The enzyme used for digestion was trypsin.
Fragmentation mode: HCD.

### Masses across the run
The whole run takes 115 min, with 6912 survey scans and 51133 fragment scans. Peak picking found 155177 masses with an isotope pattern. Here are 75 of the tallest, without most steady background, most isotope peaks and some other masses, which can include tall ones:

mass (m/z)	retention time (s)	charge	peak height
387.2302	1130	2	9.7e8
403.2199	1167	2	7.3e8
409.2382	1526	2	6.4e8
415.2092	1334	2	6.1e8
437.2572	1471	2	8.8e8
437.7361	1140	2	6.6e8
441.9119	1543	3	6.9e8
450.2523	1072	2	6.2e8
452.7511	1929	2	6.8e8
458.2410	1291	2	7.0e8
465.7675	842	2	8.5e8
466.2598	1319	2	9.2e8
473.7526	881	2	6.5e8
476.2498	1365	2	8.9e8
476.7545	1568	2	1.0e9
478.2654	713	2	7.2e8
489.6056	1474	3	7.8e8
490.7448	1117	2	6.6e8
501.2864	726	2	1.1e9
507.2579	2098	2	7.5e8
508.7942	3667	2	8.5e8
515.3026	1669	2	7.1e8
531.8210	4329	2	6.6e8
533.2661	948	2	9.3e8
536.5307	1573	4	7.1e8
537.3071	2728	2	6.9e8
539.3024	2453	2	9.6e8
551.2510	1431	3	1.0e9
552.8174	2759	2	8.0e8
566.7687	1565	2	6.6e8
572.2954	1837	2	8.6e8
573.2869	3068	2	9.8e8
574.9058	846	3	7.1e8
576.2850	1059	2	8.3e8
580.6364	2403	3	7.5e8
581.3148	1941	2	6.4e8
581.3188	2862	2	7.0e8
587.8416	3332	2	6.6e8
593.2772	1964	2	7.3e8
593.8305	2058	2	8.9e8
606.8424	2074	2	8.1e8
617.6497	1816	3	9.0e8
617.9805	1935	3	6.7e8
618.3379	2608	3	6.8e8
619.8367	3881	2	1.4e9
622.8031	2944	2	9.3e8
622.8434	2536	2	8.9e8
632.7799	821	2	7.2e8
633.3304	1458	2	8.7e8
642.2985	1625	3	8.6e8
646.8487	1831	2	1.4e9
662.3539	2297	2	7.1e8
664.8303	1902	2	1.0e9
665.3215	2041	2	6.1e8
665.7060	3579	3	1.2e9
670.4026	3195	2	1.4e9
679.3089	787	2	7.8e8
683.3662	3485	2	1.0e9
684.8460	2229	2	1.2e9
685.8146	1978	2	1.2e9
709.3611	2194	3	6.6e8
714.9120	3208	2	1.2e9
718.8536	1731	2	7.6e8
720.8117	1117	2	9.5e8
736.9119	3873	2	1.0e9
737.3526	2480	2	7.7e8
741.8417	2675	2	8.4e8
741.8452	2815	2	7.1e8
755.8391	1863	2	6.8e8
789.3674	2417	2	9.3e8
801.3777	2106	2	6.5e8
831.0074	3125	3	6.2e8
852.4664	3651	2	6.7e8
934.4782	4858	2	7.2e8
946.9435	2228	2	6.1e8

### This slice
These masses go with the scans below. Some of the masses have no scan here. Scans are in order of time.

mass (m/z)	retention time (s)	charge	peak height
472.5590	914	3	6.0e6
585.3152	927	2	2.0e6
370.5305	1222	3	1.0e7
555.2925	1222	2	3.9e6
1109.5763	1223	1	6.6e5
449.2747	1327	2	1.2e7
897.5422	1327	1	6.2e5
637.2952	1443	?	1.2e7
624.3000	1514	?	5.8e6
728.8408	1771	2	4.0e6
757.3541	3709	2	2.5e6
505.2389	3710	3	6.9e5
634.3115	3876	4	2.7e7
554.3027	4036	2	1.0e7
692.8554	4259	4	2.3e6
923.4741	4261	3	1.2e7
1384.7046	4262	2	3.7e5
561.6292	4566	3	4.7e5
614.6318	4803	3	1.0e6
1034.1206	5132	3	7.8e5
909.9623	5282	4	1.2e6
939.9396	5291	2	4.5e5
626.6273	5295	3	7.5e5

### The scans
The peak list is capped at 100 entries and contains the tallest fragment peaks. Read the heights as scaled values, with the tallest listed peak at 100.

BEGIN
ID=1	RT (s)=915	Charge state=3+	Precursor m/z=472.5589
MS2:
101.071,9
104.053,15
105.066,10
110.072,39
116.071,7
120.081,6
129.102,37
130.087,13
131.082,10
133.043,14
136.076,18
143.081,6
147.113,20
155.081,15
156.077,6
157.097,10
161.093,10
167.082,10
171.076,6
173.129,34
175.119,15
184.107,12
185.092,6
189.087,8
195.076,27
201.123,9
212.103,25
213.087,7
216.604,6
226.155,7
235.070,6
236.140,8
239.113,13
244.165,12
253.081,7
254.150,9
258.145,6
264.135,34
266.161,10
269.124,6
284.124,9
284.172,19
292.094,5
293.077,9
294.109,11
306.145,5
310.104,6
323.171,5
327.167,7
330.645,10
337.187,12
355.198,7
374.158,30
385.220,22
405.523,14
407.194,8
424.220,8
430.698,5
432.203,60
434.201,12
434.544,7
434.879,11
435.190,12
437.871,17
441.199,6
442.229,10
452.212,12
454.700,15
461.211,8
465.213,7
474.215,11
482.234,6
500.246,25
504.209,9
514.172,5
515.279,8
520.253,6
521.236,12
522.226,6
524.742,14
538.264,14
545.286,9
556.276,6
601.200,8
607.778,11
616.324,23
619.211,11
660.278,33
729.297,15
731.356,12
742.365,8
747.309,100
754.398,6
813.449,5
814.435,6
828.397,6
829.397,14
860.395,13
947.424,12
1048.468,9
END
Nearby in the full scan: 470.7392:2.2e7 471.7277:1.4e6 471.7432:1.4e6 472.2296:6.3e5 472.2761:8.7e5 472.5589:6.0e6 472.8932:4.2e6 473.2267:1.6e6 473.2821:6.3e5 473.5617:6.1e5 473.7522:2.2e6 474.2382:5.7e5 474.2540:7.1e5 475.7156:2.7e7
Marked peaks: 147.113 = y1, 284.172 = y2, 385.220 = y3, 500.246 = y4, 660.278 = y5, 330.645 = y5²⁺, 747.309 = y6, 374.158 = y6²⁺, 860.395 = y7, 430.698 = y7²⁺, 947.424 = y8, 474.215 = y8²⁺, 1048.468 = y9, 524.742 = y9²⁺, 434.544 = y12³⁺, 212.103 = b2, 269.124 = b3, 556.276 = b6, 129.102 = y1-H2O, 130.087 = y1-NH3, 266.161 = y2-H2O, 482.234 = y4-H2O, 729.297 = y6-H2O, 465.213 = y8-H2O²⁺, 195.076 = b2-NH3, 452.212 = b5-NH3, 538.264 = b6-H2O, 184.107 = a2, 254.150 = internal PGV, 258.145 = internal GVT, 355.198 = internal PGVT, 442.229 = internal PGVTS, 514.172 = internal C(cam)DTH, 110.072 = H immonium, 133.043 = C(cam) immonium, 434.879 = y12³⁺ iso1
Peptide call: NPGVTSISC(cam)DTHK
Certainty: confident, 99%
Other candidates: none

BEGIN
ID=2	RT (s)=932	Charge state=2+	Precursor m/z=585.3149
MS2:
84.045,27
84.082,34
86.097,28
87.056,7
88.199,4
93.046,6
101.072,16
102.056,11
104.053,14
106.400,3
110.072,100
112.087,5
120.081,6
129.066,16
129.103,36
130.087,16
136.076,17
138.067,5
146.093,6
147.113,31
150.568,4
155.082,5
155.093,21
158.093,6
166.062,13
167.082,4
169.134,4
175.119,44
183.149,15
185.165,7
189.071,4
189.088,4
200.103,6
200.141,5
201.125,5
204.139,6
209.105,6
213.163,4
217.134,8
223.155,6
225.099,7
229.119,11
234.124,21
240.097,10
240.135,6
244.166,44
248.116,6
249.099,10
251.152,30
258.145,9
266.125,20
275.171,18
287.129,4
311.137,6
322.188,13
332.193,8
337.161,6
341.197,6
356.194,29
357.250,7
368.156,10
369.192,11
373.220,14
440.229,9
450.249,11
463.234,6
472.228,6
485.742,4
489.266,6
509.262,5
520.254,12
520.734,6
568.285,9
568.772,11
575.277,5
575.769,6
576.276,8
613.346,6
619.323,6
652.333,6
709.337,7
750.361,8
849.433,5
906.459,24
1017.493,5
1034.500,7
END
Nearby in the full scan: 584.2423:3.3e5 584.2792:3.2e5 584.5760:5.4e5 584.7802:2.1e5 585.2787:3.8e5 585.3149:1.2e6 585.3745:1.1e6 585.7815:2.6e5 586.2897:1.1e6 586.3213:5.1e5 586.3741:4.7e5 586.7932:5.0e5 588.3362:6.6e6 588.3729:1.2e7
Marked peaks: none
Peptide call: no confident match

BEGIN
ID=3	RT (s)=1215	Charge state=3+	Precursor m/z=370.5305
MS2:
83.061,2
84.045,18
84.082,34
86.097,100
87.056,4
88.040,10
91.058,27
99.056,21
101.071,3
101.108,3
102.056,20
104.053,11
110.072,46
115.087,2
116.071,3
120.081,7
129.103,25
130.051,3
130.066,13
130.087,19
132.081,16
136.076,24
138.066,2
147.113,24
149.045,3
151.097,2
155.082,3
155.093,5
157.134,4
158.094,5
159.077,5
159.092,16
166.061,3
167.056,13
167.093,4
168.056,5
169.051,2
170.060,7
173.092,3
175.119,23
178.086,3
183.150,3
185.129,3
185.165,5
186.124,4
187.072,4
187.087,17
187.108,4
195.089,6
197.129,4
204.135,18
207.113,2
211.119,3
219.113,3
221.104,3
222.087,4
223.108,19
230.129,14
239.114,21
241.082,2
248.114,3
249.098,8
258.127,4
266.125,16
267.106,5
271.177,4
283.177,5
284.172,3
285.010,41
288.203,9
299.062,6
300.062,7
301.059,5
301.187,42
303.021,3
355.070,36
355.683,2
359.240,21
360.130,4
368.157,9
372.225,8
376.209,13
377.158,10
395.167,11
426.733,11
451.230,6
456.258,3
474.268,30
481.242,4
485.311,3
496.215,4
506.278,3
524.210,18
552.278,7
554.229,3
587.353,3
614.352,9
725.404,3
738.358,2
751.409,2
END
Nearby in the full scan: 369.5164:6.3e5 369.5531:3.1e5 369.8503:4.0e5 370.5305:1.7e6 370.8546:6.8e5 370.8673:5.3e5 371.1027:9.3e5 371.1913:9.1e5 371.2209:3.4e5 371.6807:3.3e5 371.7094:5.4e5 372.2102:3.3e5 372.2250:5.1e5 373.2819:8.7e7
Marked peaks: 147.113 = y1, 204.135 = y2, 301.187 = y3, 151.097 = y3²⁺, 372.225 = y4, 485.311 = y5, 614.352 = y6, 751.409 = y7, 376.209 = y7²⁺, 426.733 = y8²⁺, 258.127 = b2, 738.358 = b6, 129.103 = y1-H2O, 130.087 = y1-NH3, 186.124 = y2-H2O, 187.108 = y2-NH3, 283.177 = y3-H2O, 230.129 = a2, 368.157 = internal THE, 451.230 = internal HELA, 481.242 = internal THEL, 84.045 = E-H2O immonium, 84.082 = K-NH3 immonium, 86.097 = L/I immonium, 101.108 = K immonium, 102.056 = E immonium, 110.072 = H immonium, 159.092 = W immonium
Peptide call: AWTHELAPGK
Certainty: confident, 98%
Other candidates: none

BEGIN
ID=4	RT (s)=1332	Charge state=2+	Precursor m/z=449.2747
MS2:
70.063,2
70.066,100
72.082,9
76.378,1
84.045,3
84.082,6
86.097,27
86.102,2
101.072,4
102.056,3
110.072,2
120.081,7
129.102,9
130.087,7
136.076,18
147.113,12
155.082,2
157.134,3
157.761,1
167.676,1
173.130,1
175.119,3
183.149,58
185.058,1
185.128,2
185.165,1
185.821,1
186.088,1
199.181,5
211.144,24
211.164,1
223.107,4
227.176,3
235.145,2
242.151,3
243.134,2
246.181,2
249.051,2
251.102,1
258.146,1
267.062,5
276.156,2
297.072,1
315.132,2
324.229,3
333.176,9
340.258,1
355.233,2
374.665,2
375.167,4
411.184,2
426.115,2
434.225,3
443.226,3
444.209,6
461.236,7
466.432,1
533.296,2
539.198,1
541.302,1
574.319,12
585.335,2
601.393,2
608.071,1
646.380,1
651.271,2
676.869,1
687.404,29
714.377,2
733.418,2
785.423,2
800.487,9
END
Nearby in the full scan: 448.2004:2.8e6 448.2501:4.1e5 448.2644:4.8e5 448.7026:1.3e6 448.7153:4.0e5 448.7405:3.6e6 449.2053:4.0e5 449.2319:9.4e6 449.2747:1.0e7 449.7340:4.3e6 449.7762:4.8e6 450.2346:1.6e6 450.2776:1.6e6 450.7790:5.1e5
Marked peaks: 147.113 = y1, 276.156 = y2, 333.176 = y3, 461.236 = y4, 574.319 = y5, 687.404 = y6, 800.487 = y7, 211.144 = b2, 324.229 = b3, 129.102 = y1-H2O, 130.087 = y1-NH3, 258.146 = y2-H2O, 443.226 = y4-H2O, 444.209 = y4-NH3, 183.149 = a2, 186.088 = internal QG, 199.181 = internal II-CO, 227.176 = internal II, 242.151 = internal LQ, 315.132 = internal QGE, 340.258 = internal IIL, 355.233 = internal ILQ, 70.066 = P immonium, 84.045 = E-H2O immonium, 84.082 = K-NH3 immonium, 86.097 = L/I immonium, 101.072 = Q immonium, 102.056 = E immonium
Peptide call: PIILQGEK
Certainty: confident, 99%
Other candidates: none

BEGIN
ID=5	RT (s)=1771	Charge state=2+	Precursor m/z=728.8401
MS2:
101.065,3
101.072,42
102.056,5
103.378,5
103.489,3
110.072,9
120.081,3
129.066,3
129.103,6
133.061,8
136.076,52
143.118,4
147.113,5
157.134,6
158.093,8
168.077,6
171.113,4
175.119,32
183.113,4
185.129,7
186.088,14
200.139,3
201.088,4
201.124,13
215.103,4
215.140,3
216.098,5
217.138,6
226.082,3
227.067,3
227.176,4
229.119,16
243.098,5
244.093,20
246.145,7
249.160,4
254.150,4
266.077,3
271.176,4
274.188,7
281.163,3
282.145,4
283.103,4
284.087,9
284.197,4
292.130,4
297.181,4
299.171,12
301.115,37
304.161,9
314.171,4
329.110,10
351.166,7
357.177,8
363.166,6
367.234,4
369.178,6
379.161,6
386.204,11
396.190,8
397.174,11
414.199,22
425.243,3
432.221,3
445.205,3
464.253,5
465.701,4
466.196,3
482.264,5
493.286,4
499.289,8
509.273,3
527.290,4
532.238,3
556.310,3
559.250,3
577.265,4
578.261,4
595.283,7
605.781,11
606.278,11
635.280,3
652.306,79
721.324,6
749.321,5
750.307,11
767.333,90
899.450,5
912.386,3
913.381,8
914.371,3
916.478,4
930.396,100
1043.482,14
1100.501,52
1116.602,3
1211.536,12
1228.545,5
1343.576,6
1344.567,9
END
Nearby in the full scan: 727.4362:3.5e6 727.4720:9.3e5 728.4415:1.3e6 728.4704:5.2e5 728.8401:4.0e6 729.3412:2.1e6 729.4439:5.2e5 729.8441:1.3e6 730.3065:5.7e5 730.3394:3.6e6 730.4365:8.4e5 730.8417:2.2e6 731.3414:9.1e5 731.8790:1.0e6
Marked peaks: 175.119 = y1, 304.161 = y2, 432.221 = y3, 595.283 = y4, 652.306 = y5, 767.333 = y6, 930.396 = y7, 465.701 = y7²⁺, 1043.482 = y8, 1100.501 = y9, 1343.576 = y11, 229.119 = b2, 357.177 = b3, 414.199 = b4, 158.093 = y1-NH3, 578.261 = y4-NH3, 635.280 = y5-NH3, 749.321 = y6-H2O, 750.307 = y6-NH3, 912.386 = y7-H2O, 1211.536 = y10-NH3, 605.781 = y10-H2O²⁺, 396.190 = b4-H2O, 397.174 = b4-NH3, 509.273 = b5-H2O, 201.124 = a2, 386.204 = a4, 143.118 = internal GL-CO, 171.113 = internal GL, 186.088 = internal QG, 216.098 = internal DQ-CO, 244.093 = internal DQ, 292.130 = internal YQ, 299.171 = internal QGL, 301.115 = internal DQG, 101.072 = Q immonium, 102.056 = E immonium, 136.076 = Y immonium, 606.278 = y10-H2O²⁺ iso1
Peptide call: IDQGLYN(deam)GYQER
Certainty: confident, 99%
Other candidates: none

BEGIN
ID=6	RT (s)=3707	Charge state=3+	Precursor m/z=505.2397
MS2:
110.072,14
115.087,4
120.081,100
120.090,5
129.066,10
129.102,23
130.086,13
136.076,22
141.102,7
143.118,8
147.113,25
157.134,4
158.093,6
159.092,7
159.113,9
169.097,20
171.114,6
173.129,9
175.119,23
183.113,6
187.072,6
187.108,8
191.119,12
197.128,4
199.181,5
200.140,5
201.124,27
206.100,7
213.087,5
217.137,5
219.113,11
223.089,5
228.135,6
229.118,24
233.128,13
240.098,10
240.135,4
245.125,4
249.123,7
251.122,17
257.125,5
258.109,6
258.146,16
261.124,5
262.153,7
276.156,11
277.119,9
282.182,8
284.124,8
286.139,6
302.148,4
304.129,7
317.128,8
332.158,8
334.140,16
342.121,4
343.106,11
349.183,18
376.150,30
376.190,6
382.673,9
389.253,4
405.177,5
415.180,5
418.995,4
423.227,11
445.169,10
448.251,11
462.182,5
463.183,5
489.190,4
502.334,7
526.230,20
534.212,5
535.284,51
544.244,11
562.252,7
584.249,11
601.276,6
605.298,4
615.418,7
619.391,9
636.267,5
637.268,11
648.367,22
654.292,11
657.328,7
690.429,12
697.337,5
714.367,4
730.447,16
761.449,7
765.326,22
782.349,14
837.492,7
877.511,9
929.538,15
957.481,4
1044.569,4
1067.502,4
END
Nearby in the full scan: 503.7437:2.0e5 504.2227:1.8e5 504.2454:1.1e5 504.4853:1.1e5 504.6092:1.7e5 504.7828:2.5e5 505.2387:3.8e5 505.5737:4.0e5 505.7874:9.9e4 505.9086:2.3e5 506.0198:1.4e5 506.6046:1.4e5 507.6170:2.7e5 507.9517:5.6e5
Marked peaks: 147.113 = y1, 276.156 = y2, 423.227 = y3, 526.230 = y4, 654.292 = y5, 782.349 = y6, 229.118 = b2, 376.190 = b3, 562.252 = b5, 129.102 = y1-H2O, 130.086 = y1-NH3, 258.146 = y2-H2O, 637.268 = y5-NH3, 765.326 = y6-NH3, 382.673 = y6-H2O²⁺, 544.244 = b5-H2O, 201.124 = a2, 258.109 = internal ADA, 286.139 = internal DAV, 334.140 = internal FAD, 405.177 = internal FADA, 463.183 = internal EFAD, 120.081 = F immonium
Peptide call: VEFADAVQQCFEK
Certainty: confident, 99%
Other candidates: none

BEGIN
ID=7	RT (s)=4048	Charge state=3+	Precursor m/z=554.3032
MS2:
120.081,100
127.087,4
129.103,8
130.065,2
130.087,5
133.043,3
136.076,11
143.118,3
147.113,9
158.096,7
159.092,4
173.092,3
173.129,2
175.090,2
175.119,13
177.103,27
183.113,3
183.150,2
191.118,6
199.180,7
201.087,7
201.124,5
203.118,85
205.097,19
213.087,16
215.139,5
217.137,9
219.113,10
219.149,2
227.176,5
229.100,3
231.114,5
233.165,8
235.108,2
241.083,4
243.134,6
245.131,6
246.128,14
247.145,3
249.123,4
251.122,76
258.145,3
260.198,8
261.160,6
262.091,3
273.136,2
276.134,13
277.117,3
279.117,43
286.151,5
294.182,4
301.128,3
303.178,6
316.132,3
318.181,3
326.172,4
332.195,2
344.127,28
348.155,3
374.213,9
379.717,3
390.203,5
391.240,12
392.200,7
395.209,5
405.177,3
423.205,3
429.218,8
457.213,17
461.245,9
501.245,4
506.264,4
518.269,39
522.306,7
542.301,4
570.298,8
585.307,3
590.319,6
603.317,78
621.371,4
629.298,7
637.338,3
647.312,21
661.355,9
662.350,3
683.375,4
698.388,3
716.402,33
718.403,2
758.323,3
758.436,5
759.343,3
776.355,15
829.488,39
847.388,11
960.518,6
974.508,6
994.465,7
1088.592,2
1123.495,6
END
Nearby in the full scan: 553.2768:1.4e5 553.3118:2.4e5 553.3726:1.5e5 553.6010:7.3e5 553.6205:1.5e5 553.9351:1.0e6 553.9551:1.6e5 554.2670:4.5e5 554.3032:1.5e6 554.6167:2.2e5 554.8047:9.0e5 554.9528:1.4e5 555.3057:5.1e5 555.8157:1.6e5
Marked peaks: none
Peptide call: not identified
Seems to contain ions of: FMILPDMLK (2+), giving 147.113 = y1, 260.198 = y2, 279.117 = b2, 391.240 = y3, 392.200 = b3, 506.264 = y4, 603.317 = y5, 716.402 = y6, 829.488 = y7

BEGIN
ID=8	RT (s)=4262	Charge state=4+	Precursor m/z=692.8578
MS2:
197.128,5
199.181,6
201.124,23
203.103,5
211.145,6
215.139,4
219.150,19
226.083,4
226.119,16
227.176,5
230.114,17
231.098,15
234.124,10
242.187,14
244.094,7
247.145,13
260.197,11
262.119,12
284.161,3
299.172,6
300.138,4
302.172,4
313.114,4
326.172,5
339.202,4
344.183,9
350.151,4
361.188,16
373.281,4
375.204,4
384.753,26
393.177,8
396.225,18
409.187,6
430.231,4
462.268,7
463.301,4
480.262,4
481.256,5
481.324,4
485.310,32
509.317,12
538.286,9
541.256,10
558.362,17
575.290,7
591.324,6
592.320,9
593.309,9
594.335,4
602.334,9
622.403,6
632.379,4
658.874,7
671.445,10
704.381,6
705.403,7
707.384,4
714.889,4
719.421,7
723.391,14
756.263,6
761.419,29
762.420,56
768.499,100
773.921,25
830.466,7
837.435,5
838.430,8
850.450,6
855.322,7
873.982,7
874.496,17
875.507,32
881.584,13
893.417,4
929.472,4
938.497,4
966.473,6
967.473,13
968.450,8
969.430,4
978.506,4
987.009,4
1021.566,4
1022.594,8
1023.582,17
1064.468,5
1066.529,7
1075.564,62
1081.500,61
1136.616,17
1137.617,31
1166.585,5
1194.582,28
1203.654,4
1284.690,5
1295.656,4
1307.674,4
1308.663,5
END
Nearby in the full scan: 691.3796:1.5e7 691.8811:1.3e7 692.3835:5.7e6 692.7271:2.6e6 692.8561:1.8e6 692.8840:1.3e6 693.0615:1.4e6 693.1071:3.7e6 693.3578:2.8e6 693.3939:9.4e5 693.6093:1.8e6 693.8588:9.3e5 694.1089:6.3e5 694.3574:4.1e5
Marked peaks: 260.197 = y2, 485.310 = y4, 632.379 = y5, 850.450 = y7, 978.506 = y8, 1075.564 = y9, 538.286 = y9²⁺, 1203.654 = y10, 602.334 = y10²⁺, 658.874 = y11²⁺, 723.391 = y12²⁺, 773.921 = y13²⁺, 830.466 = y14²⁺, 873.982 = y15²⁺, 938.497 = y16²⁺, 201.124 = b2, 302.172 = b3, 430.231 = b4, 893.417 = b7, 242.187 = y2-H2O, 714.889 = y12-NH3²⁺, 987.009 = y17-NH3²⁺, 284.161 = b3-H2O, 575.290 = b5-H2O, 838.430 = b14-H2O²⁺, 326.172 = internal LTE-H2O, 339.202 = internal PQL, 344.183 = internal LTE, 393.177 = internal TQY
Peptide call: TVTQYWNESLTELKPQMSFPQLK
Certainty: confident, 99%
Other candidates: none
Looks chimeric with: VFNFLGLEVSTR (2+), giving 247.145 = b2, 361.188 = b3, 462.268 = y4, 761.419 = y7, 874.496 = y8, 1021.566 = y9

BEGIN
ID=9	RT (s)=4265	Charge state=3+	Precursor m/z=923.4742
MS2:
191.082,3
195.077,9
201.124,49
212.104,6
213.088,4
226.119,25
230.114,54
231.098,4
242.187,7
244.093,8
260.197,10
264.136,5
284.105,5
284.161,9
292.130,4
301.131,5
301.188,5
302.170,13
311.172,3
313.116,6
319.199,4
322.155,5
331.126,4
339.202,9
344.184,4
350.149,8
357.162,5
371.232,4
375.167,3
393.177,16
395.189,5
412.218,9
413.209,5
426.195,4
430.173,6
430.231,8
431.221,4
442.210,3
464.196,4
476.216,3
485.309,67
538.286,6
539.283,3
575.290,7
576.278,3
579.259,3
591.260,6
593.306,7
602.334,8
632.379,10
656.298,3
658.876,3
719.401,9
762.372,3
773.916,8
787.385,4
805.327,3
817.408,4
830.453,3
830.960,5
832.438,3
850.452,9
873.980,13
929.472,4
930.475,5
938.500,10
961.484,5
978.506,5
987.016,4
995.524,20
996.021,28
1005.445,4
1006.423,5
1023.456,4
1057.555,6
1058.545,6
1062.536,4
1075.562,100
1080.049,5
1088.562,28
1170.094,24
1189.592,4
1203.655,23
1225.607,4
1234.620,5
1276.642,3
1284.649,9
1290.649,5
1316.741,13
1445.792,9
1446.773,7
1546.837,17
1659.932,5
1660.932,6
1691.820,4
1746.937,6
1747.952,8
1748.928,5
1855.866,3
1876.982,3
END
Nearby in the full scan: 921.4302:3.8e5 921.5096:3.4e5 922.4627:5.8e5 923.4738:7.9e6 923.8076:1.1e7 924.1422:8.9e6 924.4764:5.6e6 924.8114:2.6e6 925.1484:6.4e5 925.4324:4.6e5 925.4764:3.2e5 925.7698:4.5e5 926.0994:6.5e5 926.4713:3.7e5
Same neutral mass as scan 8, at another charge and at about the same time. The peaks in common include that scan's y9, y9²⁺, y10, y10²⁺, y11²⁺, y13²⁺, y15²⁺ and y16²⁺.
Marked peaks: 260.197 = y2, 485.309 = y4, 632.379 = y5, 850.452 = y7, 978.506 = y8, 1075.562 = y9, 538.286 = y9²⁺, 1203.655 = y10, 602.334 = y10²⁺, 1316.741 = y11, 658.876 = y11²⁺, 1445.792 = y12, 1546.837 = y13, 773.916 = y13²⁺, 1659.932 = y14, 1746.937 = y15, 873.980 = y15²⁺, 938.500 = y16²⁺, 995.524 = y17²⁺, 1088.562 = y18²⁺, 1170.094 = y19²⁺, 1284.649 = y21²⁺, 201.124 = b2, 302.170 = b3, 430.231 = b4, 242.187 = y2-H2O, 371.232 = y3-NH3, 832.438 = y7-H2O, 961.484 = y8-NH3, 1057.555 = y9-H2O, 1058.545 = y9-NH3, 987.016 = y17-NH3²⁺, 1080.049 = y18-NH3²⁺, 1225.607 = y20-NH3²⁺, 284.161 = b3-H2O, 412.218 = b4-H2O, 413.209 = b4-NH3, 575.290 = b5-H2O, 212.104 = internal TQ-H2O, 213.088 = internal TE-H2O, 226.119 = internal PQ, 230.114 = internal TQ, 231.098 = internal TE, 244.093 = internal NE, 264.136 = internal QY-CO, 292.130 = internal QY, 301.131 = internal WN, 313.116 = internal NES-H2O, 322.155 = internal YW-CO, 331.126 = internal NES, 339.202 = internal PQL, 344.184 = internal LTE, 350.149 = internal YW, 357.162 = internal PQM, 375.167 = internal TQY-H2O, 393.177 = internal TQY, 430.173 = internal WNE, 464.196 = internal YWN, 579.259 = internal TQYW, 591.260 = internal PQMSF, 996.021 = y17²⁺ iso1, 1660.932 = y14 iso1, 1747.952 = y15 iso1
Peptide call: TVTQYWNESLTELKPQMSFPQLK
Certainty: confident, 99%
Other candidates: none

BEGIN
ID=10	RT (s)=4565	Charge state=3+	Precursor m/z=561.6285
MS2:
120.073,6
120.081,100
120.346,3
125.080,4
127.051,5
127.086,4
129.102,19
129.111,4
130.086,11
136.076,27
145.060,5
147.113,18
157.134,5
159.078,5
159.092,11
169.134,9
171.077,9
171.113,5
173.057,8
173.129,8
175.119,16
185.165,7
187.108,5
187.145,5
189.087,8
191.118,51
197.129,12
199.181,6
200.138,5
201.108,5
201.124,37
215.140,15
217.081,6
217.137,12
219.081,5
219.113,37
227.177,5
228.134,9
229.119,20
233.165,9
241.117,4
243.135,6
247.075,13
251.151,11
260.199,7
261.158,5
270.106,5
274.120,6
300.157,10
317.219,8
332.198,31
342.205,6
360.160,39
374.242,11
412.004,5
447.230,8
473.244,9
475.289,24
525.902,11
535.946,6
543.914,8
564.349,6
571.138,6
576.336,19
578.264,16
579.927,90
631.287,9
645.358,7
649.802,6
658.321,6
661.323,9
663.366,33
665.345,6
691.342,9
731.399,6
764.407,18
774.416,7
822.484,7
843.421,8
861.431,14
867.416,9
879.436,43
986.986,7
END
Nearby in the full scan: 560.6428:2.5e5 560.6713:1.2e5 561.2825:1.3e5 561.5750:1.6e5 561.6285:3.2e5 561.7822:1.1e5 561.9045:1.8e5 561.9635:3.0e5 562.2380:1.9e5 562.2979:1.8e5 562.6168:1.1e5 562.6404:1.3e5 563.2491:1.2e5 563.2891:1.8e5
Marked peaks: 147.113 = y1, 260.199 = y2, 317.219 = y3, 374.242 = y4, 475.289 = y5, 576.336 = y6, 663.366 = y7, 764.407 = y8, 879.436 = y9, 219.113 = b2, 332.198 = b3, 578.264 = b5, 691.342 = b6, 129.102 = y1-H2O, 130.086 = y1-NH3, 645.358 = y7-H2O, 861.431 = y9-H2O, 191.118 = a2, 159.078 = internal TG, 171.077 = internal TS-H2O, 171.113 = internal GI, 189.087 = internal TS, 199.181 = internal LI-CO, 201.124 = internal DL-CO, 217.081 = internal DT, 219.081 = internal MD-CO, 227.177 = internal LI, 228.134 = internal GGI, 229.119 = internal DL, 233.165 = internal FL-CO, 247.075 = internal MD, 261.158 = internal FL, 342.205 = internal DLI, 360.160 = internal LMD, 473.244 = internal LMDL, 120.081 = F immonium
Peptide call: AFLMDLIDTSTTGGIK
Certainty: confident, 99%
Other candidates: none

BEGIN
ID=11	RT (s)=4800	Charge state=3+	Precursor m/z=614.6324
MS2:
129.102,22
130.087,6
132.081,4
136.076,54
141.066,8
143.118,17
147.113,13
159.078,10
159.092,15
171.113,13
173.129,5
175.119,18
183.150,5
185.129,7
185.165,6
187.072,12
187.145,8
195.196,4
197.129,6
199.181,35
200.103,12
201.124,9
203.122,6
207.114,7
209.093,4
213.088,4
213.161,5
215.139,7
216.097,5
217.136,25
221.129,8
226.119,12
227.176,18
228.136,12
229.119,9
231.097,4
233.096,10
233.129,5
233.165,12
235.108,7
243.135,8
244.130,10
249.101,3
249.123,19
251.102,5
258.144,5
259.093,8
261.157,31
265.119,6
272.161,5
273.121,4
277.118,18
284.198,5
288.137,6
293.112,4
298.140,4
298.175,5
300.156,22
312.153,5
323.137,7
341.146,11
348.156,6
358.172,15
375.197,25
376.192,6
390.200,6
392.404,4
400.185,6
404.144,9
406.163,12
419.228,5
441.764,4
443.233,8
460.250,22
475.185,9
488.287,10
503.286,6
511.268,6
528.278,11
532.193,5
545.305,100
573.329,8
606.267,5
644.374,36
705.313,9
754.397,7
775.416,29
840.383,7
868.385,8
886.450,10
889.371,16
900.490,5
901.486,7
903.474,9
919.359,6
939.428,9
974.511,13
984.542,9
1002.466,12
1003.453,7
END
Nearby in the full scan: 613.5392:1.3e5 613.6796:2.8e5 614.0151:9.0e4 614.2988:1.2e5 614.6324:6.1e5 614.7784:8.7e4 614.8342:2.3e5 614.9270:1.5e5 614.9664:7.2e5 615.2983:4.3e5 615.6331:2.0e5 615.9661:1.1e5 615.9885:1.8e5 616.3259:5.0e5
Marked peaks: 147.113 = y1, 261.157 = y2, 375.197 = y3, 488.287 = y4, 545.305 = y5, 644.374 = y6, 775.416 = y7, 903.474 = y8, 974.511 = y9, 187.072 = b2, 300.156 = b3, 705.313 = b6, 129.102 = y1-H2O, 130.087 = y1-NH3, 244.130 = y2-NH3, 358.172 = y3-NH3, 528.278 = y5-NH3, 886.450 = y8-NH3, 159.078 = a2, 272.161 = a3, 288.137 = internal MVG, 390.200 = internal LFE, 406.163 = internal FEE, 136.076 = Y immonium
Peptide call: ADLFEEYAQMVGLNNK
Certainty: confident, 99%
Other candidates: none

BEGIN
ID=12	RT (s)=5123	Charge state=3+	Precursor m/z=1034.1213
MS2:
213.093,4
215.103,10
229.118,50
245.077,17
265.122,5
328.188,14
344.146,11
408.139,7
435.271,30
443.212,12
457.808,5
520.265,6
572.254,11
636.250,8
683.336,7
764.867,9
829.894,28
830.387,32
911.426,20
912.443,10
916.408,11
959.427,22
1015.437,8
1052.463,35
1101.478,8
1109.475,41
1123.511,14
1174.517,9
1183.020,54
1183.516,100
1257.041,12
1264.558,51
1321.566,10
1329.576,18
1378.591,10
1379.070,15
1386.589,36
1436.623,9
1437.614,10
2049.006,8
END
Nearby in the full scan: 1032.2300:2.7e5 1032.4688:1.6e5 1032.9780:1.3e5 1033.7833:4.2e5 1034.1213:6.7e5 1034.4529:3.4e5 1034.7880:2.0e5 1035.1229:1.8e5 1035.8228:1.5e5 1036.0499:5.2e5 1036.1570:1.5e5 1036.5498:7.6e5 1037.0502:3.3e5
Marked peaks: 435.271 = y3, 911.426 = y7, 1123.511 = y9, 829.894 = y13²⁺, 959.427 = y16²⁺, 1052.463 = y18²⁺, 1109.475 = y19²⁺, 1183.020 = y20²⁺, 1264.558 = y21²⁺, 1386.589 = y23²⁺, 229.118 = b2, 328.188 = b3, 443.212 = b4, 572.254 = b5, 1015.437 = y17-NH3²⁺, 1174.517 = y20-NH3²⁺, 215.103 = internal VD, 245.077 = internal DE, 344.146 = internal VDE, 408.139 = internal DEY, 1183.516 = y20²⁺ iso1
Peptide call: DLVDEYFNGESGDMFTRPDETMDLFR at M+1
Certainty: probable, 90%
Other candidates: none

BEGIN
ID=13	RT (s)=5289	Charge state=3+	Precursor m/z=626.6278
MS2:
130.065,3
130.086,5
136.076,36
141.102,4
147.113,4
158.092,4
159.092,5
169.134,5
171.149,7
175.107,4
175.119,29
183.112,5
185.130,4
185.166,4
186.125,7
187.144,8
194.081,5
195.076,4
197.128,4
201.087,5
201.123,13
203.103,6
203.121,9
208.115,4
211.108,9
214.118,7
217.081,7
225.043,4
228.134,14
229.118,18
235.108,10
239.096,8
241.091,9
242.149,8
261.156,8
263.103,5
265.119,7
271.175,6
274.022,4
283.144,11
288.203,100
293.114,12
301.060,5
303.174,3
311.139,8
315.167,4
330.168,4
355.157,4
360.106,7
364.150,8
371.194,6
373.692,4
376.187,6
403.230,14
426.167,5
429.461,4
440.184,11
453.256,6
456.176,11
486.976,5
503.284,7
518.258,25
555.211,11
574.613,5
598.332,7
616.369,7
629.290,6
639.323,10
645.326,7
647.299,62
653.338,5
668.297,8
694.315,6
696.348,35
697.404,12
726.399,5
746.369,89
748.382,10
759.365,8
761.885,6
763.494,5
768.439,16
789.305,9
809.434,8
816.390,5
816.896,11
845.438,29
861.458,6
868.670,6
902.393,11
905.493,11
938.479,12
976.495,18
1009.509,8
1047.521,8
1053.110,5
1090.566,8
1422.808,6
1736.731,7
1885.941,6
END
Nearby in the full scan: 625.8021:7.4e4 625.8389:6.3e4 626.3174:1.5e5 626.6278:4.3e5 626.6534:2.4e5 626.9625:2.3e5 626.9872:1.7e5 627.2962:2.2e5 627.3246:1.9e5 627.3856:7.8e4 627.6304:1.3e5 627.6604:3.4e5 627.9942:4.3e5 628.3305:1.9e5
Marked peaks: 175.119 = y1, 288.203 = y2, 403.230 = y3, 518.258 = y4, 647.299 = y5, 746.369 = y6, 373.692 = y6²⁺, 845.438 = y7, 1047.521 = y9, 229.118 = b2, 376.187 = b3, 668.297 = b5, 902.393 = b7, 158.092 = y1-NH3, 271.175 = y2-NH3, 629.290 = y5-H2O, 211.108 = b2-H2O, 201.123 = a2, 235.108 = internal YA, 263.103 = internal DF, 265.119 = internal YE-CO, 283.144 = internal FY-CO, 293.114 = internal YE, 311.139 = internal FY, 360.106 = internal EDD, 364.150 = internal EYA, 426.167 = internal DFY, 440.184 = internal FYE, 456.176 = internal YEY, 555.211 = internal DFYE, 136.076 = Y immonium
Peptide call: LDFYEYAMVVEDDLR
Certainty: confident, 99%
Other candidates: none

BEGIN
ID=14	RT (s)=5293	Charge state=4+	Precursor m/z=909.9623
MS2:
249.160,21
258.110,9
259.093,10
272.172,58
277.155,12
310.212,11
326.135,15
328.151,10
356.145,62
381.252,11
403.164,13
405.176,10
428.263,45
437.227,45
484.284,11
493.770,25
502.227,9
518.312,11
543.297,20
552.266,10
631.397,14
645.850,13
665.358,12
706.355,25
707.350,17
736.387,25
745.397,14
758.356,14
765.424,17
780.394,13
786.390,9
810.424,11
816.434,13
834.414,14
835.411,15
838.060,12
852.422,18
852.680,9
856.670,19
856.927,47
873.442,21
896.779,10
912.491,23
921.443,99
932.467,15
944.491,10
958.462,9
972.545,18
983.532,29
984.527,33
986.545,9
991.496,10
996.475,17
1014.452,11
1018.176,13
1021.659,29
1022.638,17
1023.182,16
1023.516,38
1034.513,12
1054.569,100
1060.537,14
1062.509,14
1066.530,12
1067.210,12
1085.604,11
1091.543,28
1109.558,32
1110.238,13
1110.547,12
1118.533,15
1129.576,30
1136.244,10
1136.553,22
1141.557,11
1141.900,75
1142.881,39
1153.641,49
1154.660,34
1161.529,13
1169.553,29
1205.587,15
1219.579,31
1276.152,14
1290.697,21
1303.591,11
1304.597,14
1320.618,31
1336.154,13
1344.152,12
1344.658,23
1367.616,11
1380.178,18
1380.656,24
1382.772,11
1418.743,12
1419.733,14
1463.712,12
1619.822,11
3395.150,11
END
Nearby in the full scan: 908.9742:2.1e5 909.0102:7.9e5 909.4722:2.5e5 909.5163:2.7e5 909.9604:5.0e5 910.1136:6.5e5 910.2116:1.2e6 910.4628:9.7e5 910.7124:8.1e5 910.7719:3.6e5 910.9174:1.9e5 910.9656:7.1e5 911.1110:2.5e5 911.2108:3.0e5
Marked peaks: 765.424 = y6, 912.491 = y7, 983.532 = y8, 1054.569 = y9, 1153.641 = y10, 1290.697 = y11, 645.850 = y11²⁺, 1418.743 = y12, 1619.822 = y14, 810.424 = y14²⁺, 996.475 = y17²⁺, 1169.553 = y20²⁺, 1344.152 = y23²⁺, 1023.182 = y27³⁺, 1141.557 = y30³⁺, 484.284 = y4-NH3, 552.266 = b5-H2O, 984.527 = y8 iso1, 1023.516 = y27³⁺ iso1, 1344.658 = y23²⁺ iso1
Peptide call: TIPEEPVLAHIVSQMENESNQHVAAFTYNVLR
Certainty: probable, 90%
Other candidates: none

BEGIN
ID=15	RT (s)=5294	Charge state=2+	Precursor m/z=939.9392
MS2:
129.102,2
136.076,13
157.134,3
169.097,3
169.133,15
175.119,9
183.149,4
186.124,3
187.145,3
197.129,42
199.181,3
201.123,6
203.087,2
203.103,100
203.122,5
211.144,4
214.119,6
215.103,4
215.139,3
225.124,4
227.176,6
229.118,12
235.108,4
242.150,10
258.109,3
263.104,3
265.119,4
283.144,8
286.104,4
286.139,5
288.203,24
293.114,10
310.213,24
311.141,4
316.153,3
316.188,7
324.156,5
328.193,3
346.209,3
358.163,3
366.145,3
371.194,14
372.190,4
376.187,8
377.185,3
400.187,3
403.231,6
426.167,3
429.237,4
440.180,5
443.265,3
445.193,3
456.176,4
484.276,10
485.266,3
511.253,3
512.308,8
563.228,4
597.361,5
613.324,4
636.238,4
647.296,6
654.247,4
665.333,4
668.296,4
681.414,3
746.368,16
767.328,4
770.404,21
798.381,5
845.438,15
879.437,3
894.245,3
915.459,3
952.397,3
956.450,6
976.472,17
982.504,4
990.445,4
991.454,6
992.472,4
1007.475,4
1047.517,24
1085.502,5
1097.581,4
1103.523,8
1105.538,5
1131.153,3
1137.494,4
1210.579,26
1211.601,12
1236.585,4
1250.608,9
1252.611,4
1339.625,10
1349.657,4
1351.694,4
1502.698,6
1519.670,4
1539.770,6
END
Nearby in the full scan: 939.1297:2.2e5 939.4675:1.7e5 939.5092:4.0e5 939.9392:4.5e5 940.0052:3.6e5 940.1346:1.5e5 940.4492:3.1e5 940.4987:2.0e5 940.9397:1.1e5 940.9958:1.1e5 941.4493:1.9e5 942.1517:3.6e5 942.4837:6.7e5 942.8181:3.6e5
Marked peaks: 175.119 = y1, 288.203 = y2, 403.231 = y3, 647.296 = y5, 746.368 = y6, 845.438 = y7, 976.472 = y8, 1047.517 = y9, 1210.579 = y10, 1339.625 = y11, 1502.698 = y12, 229.118 = b2, 376.187 = b3, 668.296 = b5, 201.123 = a2, 426.167 = internal DFY, 440.180 = internal FYE, 456.176 = internal YEY, 136.076 = Y immonium
Peptide call: LDFYEYAMVVEDDLR at M+1
Certainty: confident, 99%
Other candidates: none

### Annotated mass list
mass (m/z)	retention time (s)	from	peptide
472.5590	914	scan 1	NPGVTSISC(cam)DTHK
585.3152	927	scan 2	not assigned
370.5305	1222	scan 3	AWTHELAPGK
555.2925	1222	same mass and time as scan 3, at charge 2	AWTHELAPGK
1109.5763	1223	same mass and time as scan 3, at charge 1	AWTHELAPGK
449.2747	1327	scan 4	PIILQGEK
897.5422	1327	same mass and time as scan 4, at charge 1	PIILQGEK
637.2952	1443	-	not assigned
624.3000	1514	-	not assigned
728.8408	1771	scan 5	IDQGLYN(deam)GYQER
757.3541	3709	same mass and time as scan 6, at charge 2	VEFADAVQQCFEK
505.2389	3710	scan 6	VEFADAVQQCFEK
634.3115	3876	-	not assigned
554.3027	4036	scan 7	not assigned
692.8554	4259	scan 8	TVTQYWNESLTELKPQMSFPQLK
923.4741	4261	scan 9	TVTQYWNESLTELKPQMSFPQLK
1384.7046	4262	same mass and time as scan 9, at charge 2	TVTQYWNESLTELKPQMSFPQLK
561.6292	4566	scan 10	AFLMDLIDTSTTGGIK
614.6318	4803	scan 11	ADLFEEYAQMVGLNNK
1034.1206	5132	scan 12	DLVDEYFNGESGDMFTRPDETMDLFR at M+1
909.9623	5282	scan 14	TIPEEPVLAHIVSQMENESNQHVAAFTYNVLR
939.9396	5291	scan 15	LDFYEYAMVVEDDLR at M+1
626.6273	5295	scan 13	LDFYEYAMVVEDDLR